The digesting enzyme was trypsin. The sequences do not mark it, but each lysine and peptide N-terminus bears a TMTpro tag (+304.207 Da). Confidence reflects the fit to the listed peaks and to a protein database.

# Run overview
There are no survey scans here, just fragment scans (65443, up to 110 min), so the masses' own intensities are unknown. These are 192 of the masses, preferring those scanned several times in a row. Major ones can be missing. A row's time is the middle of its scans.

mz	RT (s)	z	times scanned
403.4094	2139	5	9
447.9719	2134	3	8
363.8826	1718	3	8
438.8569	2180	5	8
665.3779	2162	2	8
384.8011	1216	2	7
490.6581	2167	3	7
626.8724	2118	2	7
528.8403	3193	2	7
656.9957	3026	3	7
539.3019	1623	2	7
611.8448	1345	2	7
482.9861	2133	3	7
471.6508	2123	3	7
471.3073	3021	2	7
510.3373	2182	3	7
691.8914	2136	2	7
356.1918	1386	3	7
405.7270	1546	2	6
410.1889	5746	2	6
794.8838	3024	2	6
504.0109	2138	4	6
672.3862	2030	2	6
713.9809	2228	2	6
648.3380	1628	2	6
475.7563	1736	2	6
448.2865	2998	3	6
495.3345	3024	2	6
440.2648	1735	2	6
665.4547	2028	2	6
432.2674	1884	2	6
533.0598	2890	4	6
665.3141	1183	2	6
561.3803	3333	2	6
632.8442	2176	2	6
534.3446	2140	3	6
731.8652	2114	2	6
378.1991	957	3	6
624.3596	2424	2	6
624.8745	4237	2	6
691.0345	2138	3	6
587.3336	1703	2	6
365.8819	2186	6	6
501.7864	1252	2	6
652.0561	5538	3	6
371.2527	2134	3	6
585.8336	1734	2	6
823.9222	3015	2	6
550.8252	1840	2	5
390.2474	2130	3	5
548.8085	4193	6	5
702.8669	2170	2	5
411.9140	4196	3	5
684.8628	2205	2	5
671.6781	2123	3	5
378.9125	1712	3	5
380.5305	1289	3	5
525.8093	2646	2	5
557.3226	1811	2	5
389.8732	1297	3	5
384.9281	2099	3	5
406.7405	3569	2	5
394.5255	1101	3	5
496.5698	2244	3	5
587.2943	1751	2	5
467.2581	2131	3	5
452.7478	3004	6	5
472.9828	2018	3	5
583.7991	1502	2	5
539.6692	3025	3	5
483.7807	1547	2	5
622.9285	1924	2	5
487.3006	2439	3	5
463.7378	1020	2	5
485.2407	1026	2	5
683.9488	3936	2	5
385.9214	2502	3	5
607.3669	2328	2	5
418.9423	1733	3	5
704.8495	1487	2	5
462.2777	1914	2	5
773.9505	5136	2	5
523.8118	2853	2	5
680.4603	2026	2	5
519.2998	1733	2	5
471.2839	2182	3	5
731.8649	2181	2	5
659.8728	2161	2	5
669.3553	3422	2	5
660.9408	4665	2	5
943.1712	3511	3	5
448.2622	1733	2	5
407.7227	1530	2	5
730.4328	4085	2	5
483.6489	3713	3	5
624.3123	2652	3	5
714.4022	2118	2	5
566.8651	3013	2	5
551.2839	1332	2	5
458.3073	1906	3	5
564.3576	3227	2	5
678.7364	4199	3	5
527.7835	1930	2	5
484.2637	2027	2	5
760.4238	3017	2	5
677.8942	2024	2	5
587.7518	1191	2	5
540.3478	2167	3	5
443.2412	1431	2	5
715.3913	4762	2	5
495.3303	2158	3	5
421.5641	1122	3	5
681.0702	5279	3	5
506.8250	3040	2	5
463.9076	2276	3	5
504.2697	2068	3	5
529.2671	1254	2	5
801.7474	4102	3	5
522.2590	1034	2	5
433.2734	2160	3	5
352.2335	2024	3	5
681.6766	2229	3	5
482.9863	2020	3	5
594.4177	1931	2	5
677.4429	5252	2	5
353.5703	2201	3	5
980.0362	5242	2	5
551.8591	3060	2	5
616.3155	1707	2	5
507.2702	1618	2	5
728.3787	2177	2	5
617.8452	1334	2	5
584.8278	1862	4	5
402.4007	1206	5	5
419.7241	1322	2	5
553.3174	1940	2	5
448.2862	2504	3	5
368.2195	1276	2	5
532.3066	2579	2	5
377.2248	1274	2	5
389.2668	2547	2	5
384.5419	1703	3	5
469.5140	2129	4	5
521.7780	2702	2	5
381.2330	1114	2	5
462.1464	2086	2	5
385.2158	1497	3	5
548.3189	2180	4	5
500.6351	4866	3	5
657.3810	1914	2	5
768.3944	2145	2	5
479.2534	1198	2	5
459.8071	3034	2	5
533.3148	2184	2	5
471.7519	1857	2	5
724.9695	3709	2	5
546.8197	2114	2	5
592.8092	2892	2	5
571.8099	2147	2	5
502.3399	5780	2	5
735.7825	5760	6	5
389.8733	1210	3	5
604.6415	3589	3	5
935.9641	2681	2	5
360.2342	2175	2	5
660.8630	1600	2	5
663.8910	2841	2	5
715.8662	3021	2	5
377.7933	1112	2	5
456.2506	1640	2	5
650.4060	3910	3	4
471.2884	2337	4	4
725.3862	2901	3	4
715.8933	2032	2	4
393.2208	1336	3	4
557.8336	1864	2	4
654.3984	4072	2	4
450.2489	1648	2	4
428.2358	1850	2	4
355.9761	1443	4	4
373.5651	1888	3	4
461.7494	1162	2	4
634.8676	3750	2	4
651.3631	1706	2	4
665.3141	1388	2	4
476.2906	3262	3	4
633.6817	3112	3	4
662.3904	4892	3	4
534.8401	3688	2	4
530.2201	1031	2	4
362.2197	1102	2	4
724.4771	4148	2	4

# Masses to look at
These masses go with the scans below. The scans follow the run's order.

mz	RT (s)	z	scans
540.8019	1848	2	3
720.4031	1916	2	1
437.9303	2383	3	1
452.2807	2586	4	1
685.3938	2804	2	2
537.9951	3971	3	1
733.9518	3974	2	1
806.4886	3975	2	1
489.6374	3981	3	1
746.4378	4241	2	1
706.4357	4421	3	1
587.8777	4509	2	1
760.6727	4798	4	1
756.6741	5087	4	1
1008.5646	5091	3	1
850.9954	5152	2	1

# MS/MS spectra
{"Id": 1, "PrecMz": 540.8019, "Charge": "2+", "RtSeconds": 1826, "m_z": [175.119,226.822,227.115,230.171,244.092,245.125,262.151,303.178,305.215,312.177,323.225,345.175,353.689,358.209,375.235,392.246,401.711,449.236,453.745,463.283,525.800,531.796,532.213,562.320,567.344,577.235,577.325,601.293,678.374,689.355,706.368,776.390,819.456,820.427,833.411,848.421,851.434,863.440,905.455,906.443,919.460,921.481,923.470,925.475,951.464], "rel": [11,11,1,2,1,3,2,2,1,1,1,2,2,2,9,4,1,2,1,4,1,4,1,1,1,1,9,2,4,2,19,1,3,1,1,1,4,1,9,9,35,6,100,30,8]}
Ion assignments: 175.119 is y1 | 262.151 is y2 | 375.235 is y3 | 689.355 is y6 | 392.246 is b1 | 463.283 is b2 | 577.325 is b3 | 706.368 is b4 | 819.456 is b5 | 245.125 is y2-17 | 358.209 is y3-17 | 601.293 is y5-17 | 678.374 is a4 | 531.796 is precursor-18(2+) | 305.215 is cleaved tag
Candidate: SANELSR, very high, 99%

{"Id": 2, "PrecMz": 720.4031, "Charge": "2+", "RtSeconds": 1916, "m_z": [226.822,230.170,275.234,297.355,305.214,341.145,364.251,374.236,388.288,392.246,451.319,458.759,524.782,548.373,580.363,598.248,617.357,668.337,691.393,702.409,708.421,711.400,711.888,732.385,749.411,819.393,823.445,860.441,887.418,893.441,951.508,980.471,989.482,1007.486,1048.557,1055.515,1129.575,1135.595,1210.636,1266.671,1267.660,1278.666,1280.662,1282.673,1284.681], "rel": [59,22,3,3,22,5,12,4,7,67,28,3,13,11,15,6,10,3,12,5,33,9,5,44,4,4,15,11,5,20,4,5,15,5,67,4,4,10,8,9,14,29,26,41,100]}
Ion assignments: 451.319 is y1 | 580.363 is y2 | 708.421 is y3 | 823.445 is y4 | 951.508 is y5 | 1048.557 is y6 | 524.782 is y6(2+) | 392.246 is b1 | 617.357 is b3 | 732.385 is b4 | 860.441 is b5 | 989.482 is b6 | 691.393 is y3-17 | 364.251 is a1 | 711.400 is precursor-18(2+) | 711.888 is precursor-17(2+) | 341.145 is int(PQD) | 598.248 is int(PQDQE) | 305.214 is cleaved tag
Candidate: SPQDQEK, very high, 99%

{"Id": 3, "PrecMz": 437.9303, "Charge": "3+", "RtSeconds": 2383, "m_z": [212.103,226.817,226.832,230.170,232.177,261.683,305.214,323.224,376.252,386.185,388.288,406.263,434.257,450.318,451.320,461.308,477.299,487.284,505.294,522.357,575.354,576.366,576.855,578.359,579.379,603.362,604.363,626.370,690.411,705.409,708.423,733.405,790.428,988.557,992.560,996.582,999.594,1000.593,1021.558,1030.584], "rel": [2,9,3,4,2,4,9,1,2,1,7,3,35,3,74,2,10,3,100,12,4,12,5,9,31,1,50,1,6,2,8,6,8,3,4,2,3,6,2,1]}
Ion assignments: 451.320 is y1 | 522.357 is y2 | 261.683 is y2(2+) | 579.379 is y3 | 708.423 is y4 | 434.257 is b1 | 505.294 is b2 | 604.363 is b3 | 733.405 is b4 | 790.428 is b5 | 690.411 is y4-18 | 487.284 is b2-18 | 406.263 is a1 | 477.299 is a2 | 576.366 is a3 | 705.409 is a4 | 305.214 is cleaved tag
Candidate: EAVEGAK, very high, 98%

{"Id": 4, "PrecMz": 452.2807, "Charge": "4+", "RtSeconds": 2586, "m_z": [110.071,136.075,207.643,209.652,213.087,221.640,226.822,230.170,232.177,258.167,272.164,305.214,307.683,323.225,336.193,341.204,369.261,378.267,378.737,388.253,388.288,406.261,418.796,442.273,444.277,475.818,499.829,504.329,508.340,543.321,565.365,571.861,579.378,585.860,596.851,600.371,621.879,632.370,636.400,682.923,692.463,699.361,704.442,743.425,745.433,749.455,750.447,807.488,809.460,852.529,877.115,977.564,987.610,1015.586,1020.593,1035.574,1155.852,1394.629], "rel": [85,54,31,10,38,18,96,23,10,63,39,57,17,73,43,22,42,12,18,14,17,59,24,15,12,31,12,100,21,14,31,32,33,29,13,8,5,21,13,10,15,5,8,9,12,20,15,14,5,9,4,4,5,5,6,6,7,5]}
Ion assignments: 565.365 is y2 | 636.400 is y3 | 369.261 is b1(2+) | 418.796 is b2(2+) | 475.818 is b3(2+) | 504.329 is b4(2+) | 585.860 is b5(2+) | 136.075 is imm(Y) | 305.214 is cleaved tag
Candidate: KVNGYANK, very high, 99%

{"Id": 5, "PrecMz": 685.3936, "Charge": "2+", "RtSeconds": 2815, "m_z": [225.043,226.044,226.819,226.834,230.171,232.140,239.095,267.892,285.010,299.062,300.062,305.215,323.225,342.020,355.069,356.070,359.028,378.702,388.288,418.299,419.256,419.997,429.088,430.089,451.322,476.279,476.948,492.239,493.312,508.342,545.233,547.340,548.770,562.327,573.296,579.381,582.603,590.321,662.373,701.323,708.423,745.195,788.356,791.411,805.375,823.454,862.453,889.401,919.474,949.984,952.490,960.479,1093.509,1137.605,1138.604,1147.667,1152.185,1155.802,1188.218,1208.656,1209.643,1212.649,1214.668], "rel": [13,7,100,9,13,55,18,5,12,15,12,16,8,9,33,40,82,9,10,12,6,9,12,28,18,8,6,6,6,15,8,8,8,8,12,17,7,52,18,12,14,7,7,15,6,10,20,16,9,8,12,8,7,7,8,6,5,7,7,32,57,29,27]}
Ion assignments: 451.322 is y1 | 508.342 is y2 | 579.381 is y3 | 708.423 is y4 | 823.454 is y5 | 952.490 is y6 | 418.299 is b1 | 547.340 is b2 | 662.373 is b3 | 791.411 is b4 | 862.453 is b5 | 919.474 is b6 | 305.215 is cleaved tag
Candidate: LEDEAGK, very high, 99%

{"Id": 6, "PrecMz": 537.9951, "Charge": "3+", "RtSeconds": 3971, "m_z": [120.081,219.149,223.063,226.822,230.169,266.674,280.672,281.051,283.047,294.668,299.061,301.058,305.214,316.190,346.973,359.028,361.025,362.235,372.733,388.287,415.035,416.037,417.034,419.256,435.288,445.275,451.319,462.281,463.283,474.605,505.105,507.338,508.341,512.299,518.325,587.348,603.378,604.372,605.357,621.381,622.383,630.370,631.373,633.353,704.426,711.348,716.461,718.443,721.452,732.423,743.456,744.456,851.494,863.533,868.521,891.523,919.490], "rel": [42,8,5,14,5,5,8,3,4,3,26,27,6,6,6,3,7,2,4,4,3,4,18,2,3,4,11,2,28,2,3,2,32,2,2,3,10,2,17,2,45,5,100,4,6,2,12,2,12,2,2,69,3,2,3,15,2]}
Ion assignments: 451.319 is y1 | 508.341 is y2 | 622.383 is y3 | 721.452 is y4 | 868.521 is y5 | 362.235 is b1 | 463.283 is b2 | 631.373 is b4 | 744.456 is b5 | 891.523 is b6 | 604.372 is y3-18 | 605.357 is y3-17 | 704.426 is y4-17 | 851.494 is y5-17 | 445.275 is b2-18 | 435.288 is a2 | 603.378 is a4 | 716.461 is a5 | 863.533 is a6 | 120.081 is imm(F) | 305.214 is cleaved tag
Candidate: GTPAIFVNGK, very high, 99%

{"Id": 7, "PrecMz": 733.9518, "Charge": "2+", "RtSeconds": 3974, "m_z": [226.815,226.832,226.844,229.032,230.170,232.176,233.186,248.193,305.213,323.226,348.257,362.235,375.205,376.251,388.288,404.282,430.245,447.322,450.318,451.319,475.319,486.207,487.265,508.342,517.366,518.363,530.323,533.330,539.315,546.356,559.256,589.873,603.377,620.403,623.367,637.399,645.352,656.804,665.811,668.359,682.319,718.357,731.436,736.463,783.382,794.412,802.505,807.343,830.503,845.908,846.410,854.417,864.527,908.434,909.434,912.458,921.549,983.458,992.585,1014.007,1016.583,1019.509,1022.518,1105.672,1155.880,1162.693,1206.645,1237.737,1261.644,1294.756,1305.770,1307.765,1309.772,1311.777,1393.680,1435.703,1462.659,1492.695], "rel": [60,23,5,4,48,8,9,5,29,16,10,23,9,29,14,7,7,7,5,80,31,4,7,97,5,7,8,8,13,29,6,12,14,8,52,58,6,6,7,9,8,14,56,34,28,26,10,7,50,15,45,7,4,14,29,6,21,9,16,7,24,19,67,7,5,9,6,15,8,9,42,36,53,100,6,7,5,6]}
Ion assignments: 451.319 is y1 | 637.399 is y2 | 736.463 is y3 | 864.527 is y4 | 921.549 is y5 | 992.585 is y6 | 1105.672 is y7 | 362.235 is b1 | 475.319 is b2 | 546.356 is b3 | 603.377 is b4 | 731.436 is b5 | 830.503 is b6 | 1016.583 is b7 | 447.322 is a2 | 518.363 is a3 | 802.505 is a6 | 305.213 is cleaved tag
Candidate: GLAGQVWK, very high, 99%

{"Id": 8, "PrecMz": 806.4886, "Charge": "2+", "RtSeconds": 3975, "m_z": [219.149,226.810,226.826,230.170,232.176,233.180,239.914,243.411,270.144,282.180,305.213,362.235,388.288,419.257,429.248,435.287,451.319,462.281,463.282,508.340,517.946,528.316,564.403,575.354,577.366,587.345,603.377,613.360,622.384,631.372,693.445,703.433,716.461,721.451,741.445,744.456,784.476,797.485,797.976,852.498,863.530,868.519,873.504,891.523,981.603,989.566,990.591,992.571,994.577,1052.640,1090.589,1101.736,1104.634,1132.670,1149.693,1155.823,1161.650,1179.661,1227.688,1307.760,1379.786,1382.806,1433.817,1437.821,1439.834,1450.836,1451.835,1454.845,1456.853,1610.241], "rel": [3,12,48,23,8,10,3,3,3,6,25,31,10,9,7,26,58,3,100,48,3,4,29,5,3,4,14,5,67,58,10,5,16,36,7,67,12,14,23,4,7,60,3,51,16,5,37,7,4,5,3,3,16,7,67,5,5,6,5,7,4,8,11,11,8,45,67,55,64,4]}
Same neutral mass as scan 6, at another charge and at about the same time. Shared peaks include that scan's b4, b5, b6, y1, y2, y3, y4 and y5.
Ion assignments: 451.319 is y1 | 508.340 is y2 | 622.384 is y3 | 721.451 is y4 | 868.519 is y5 | 981.603 is y6 | 1052.640 is y7 | 1149.693 is y8 | 575.354 is y8(2+) | 362.235 is b1 | 463.282 is b2 | 631.372 is b4 | 744.456 is b5 | 891.523 is b6 | 990.591 is b7 | 1104.634 is b8 | 1161.650 is b9 | 1132.670 is y8-17 | 613.360 is b4-18 | 435.287 is a2 | 603.377 is a4 | 716.461 is a5 | 863.530 is a6 | 797.485 is precursor-18(2+) | 797.976 is precursor-17(2+) | 270.144 is int(TPA) | 282.180 is int(PAI) | 429.248 is int(PAIF) | 528.316 is int(PAIFV) | 305.213 is cleaved tag
Candidate: GTPAIFVNGK, very high, 99%

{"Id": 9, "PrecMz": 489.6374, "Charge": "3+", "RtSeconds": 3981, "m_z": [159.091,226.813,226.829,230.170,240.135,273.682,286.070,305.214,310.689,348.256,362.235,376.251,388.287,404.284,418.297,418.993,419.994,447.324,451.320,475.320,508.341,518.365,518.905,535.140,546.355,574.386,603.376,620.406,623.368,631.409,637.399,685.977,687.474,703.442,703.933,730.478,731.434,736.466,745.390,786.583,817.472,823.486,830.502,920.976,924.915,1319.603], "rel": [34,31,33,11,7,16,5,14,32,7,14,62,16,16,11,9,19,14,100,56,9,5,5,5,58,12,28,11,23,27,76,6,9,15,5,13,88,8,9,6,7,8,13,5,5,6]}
Same neutral mass as scan 7, at another charge and at about the same time. Shared peaks include scan 7's b2, b3, b4, b5, b6, y1, y2 and y3.
Ion assignments: 451.320 is y1 | 637.399 is y2 | 736.466 is y3 | 362.235 is b1 | 475.320 is b2 | 546.355 is b3 | 603.376 is b4 | 731.434 is b5 | 830.502 is b6 | 310.689 is y2-17(2+) | 447.324 is a2 | 518.365 is a3 | 703.442 is a5 | 159.091 is imm(W) | 305.214 is cleaved tag
Candidate: GLAGQVWK, very high, 99%

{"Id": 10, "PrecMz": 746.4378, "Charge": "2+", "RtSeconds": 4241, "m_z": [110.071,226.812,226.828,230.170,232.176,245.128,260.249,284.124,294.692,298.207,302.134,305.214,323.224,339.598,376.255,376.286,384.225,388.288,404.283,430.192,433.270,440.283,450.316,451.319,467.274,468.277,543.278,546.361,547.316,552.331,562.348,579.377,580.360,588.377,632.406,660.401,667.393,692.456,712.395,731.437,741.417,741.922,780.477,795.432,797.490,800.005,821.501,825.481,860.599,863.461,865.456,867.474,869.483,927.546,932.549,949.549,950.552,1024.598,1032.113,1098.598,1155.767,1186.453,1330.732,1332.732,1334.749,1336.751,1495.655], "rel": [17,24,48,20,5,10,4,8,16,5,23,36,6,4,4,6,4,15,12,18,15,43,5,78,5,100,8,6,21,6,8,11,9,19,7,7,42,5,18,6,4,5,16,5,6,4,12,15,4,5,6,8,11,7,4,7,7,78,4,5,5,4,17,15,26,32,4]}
Ion assignments: 451.319 is y1 | 580.360 is y2 | 667.393 is y3 | 780.477 is y4 | 927.546 is y5 | 1024.598 is y6 | 468.277 is b1 | 712.395 is b3 | 825.481 is b4 | 562.348 is y2-18 | 547.316 is b2-18 | 440.283 is a1 | 797.490 is a4 | 245.128 is int(PF) | 305.214 is cleaved tag
Candidate: YPFISEK, very high, 99%

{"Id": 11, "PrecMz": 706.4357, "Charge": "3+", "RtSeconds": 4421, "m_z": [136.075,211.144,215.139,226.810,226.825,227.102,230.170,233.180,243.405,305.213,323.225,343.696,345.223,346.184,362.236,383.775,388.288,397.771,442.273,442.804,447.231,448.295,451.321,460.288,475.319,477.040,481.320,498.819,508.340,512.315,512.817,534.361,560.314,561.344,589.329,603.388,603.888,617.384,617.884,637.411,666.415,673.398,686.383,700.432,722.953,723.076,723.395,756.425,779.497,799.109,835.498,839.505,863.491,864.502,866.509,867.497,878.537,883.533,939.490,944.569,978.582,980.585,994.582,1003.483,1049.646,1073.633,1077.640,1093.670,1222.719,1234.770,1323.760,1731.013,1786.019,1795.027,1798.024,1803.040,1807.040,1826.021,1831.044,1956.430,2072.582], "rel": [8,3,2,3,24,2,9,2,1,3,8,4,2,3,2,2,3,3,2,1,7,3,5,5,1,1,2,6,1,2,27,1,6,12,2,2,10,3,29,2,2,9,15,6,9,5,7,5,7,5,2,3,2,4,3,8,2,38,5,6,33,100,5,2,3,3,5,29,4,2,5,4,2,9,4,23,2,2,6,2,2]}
Ion assignments: 346.184 is y4 | 447.231 is y5 | 560.314 is y6 | 673.398 is y7 | 883.533 is y9 | 442.273 is y9(2+) | 1093.670 is y11 | 1222.719 is y12 | 1323.760 is y13 | 878.537 is y14(2+) | 362.236 is b1 | 397.771 is b2(2+) | 448.295 is b3(2+) | 512.817 is b4(2+) | 561.344 is b5(2+) | 1234.770 is b6 | 617.884 is b6(2+) | 666.415 is b7(2+) | 722.953 is b8(2+) | 779.497 is b9(2+) | 866.509 is y9-17 | 700.432 is precursor-18(3+) | 534.361 is int(PLPIL) | 305.213 is cleaved tag
Candidate: GKTQ(+0.98)PLPILITGGGR, very high, 99%

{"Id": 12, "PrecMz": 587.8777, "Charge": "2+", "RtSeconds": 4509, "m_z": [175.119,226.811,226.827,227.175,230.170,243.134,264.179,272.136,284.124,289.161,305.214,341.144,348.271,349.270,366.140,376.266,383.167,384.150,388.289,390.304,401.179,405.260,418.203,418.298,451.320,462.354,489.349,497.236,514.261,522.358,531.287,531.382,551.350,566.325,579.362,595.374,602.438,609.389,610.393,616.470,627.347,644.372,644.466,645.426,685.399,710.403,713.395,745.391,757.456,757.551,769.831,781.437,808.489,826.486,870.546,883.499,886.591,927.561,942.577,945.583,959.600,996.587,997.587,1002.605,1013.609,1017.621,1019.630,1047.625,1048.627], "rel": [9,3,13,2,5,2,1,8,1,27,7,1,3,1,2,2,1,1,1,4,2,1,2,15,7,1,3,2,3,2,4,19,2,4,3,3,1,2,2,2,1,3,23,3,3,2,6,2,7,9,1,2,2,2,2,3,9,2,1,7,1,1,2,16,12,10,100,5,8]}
Ion assignments: 175.119 is y1 | 289.161 is y2 | 418.203 is y3 | 531.287 is y4 | 644.372 is y5 | 757.456 is y6 | 418.298 is b1 | 531.382 is b2 | 644.466 is b3 | 757.551 is b4 | 886.591 is b5 | 272.136 is y2-17 | 401.179 is y3-17 | 514.261 is y4-17 | 627.347 is y5-17 | 390.304 is a1 | 616.470 is a3 | 579.362 is precursor-17(2+) | 305.214 is cleaved tag
Candidate: LLILENR, high, 90% or IILIENR, very low, 5%
These differ only by I and L, which have the same mass.

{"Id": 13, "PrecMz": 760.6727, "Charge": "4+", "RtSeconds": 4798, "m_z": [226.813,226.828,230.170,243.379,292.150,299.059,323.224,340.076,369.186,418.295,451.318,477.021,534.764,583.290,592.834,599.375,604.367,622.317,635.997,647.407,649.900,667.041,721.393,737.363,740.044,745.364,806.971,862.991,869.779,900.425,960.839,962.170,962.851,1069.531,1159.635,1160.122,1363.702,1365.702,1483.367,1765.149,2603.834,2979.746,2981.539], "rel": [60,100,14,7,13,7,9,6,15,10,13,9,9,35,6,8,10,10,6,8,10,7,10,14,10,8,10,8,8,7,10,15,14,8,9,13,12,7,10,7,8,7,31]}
Ion assignments: 451.318 is y1 | 599.375 is y5(2+) | 649.900 is y6(2+) | 806.971 is y9(2+) | 583.290 is b2 | 737.363 is b4 | 900.425 is b5 | 862.991 is y10-17(2+)
Candidate: M(+15.99)MPGYVSVLESNLTAQDKK, low, 45% or MM(+15.99)PGYVSVLESNLTAQDKK, low, 45%
Same sequence; the site is what is uncertain.

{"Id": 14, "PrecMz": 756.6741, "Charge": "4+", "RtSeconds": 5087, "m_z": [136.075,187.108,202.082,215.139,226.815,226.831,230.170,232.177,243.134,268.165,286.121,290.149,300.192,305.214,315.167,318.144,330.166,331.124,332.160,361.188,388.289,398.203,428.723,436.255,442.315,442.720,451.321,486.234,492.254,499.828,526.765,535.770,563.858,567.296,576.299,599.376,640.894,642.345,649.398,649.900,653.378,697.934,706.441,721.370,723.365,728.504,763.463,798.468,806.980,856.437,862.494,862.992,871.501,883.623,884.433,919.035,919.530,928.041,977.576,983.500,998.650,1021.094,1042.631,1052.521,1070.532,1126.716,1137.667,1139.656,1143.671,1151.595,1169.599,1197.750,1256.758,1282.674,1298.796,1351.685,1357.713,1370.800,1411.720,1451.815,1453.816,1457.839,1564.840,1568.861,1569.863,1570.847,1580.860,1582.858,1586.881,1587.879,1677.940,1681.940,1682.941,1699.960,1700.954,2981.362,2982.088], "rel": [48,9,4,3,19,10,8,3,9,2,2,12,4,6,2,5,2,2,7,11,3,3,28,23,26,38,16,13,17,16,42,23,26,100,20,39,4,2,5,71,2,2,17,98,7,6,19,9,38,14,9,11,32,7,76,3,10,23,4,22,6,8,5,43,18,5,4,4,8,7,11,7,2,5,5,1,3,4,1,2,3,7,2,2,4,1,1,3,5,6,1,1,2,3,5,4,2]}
Ion assignments: 451.321 is y1 | 883.623 is y2 | 442.315 is y2(2+) | 998.650 is y3 | 499.828 is y3(2+) | 1126.716 is y4 | 563.858 is y4(2+) | 1197.750 is y5 | 599.376 is y5(2+) | 1298.796 is y6 | 649.900 is y6(2+) | 706.441 is y7(2+) | 763.463 is y8(2+) | 806.980 is y9(2+) | 871.501 is y10(2+) | 928.041 is y11(2+) | 977.576 is y12(2+) | 1021.094 is y13(2+) | 436.255 is b1 | 567.296 is b2 | 721.370 is b4 | 884.433 is b5 | 983.500 is b6 | 1070.532 is b7 | 1169.599 is b8 | 1411.720 is b10 | 640.894 is y6-18(2+) | 697.934 is y7-17(2+) | 798.468 is y9-17(2+) | 862.494 is y10-18(2+) | 862.992 is y10-17(2+) | 919.035 is y11-18(2+) | 919.530 is y11-17(2+) | 1052.521 is b7-18 | 1151.595 is b8-18 | 856.437 is a5 | 187.108 is int(VS) | 202.082 is int(SN) | 215.139 is int(LT) | 243.134 is int(LE) | 286.121 is int(MPG) | 300.192 is int(SVL) | 315.167 is int(SNL) | 318.144 is int(PGY) | 330.166 is int(LES) | 331.124 is int(ESN) | 136.075 is imm(Y) | 305.214 is cleaved tag
Candidate: MMPGYVSVLESNLTAQDKK, very high, 99%

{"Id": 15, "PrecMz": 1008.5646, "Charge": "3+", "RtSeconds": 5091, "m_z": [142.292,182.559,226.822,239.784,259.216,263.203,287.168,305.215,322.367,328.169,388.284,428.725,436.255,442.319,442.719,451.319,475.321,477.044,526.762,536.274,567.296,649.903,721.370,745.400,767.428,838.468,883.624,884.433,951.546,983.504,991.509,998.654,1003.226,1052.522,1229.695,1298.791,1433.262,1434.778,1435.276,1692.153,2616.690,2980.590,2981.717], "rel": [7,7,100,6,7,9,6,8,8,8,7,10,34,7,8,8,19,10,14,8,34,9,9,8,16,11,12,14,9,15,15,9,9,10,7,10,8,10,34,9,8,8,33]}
Same neutral mass as scan 14, in a different charge state and at about the same time. The peaks in common include scan 14's b5, b6, y1, y2, y2(2+), y3, y6 and y6(2+).
Ion assignments: 451.319 is y1 | 883.624 is y2 | 442.319 is y2(2+) | 998.654 is y3 | 1298.791 is y6 | 649.903 is y6(2+) | 436.255 is b1 | 567.296 is b2 | 721.370 is b4 | 884.433 is b5 | 983.504 is b6 | 1052.522 is b7-18 | 305.215 is cleaved tag
Candidate: MMPGYVSVLESNLTAQDKK, very high, 99%

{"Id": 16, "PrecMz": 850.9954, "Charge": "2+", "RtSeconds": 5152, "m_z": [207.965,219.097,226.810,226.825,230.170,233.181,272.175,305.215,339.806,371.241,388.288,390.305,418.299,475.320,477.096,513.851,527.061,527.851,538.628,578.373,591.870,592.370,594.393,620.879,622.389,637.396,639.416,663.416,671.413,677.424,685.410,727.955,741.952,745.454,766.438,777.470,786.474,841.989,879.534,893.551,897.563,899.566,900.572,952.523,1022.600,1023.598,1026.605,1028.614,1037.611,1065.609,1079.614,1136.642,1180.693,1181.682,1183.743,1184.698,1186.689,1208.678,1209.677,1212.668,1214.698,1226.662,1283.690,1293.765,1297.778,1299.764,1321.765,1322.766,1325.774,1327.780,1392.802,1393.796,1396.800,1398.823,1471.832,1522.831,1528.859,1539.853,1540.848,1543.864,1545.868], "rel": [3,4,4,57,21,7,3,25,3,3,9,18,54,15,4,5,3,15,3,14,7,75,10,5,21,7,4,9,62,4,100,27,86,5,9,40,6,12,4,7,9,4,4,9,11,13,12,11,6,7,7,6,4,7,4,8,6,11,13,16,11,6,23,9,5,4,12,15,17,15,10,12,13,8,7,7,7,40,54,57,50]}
Ion assignments: 219.097 is y2 | 1079.614 is y6 | 1283.690 is y8 | 418.299 is b1 | 475.320 is b2 | 622.389 is b3 | 527.851 is b4(2+) | 1183.743 is b5 | 592.370 is b5(2+) | 685.410 is b6(2+) | 741.952 is b7(2+) | 777.470 is b8(2+) | 390.305 is a1 | 594.393 is a3 | 841.989 is precursor-18(2+) | 637.396 is int(GFK) | 766.438 is int(GFKE) | 305.215 is cleaved tag
Candidate: LGFKEWLAE, very high, 99%

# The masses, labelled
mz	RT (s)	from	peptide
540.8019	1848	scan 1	SANELSR
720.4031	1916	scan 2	SPQDQEK
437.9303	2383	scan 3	EAVEGAK
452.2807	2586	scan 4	KVNGYANK
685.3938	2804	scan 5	LEDEAGK
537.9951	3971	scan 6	GTPAIFVNGK
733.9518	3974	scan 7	GLAGQVWK
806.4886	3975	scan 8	GTPAIFVNGK
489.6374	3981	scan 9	GLAGQVWK
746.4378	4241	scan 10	YPFISEK
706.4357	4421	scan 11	GKTQ(+0.98)PLPILITGGGR
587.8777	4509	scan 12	LLILENR
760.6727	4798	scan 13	M(+15.99)MPGYVSVLESNLTAQDKK (site uncertain)
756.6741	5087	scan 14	MMPGYVSVLESNLTAQDKK
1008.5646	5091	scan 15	MMPGYVSVLESNLTAQDKK
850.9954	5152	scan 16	LGFKEWLAE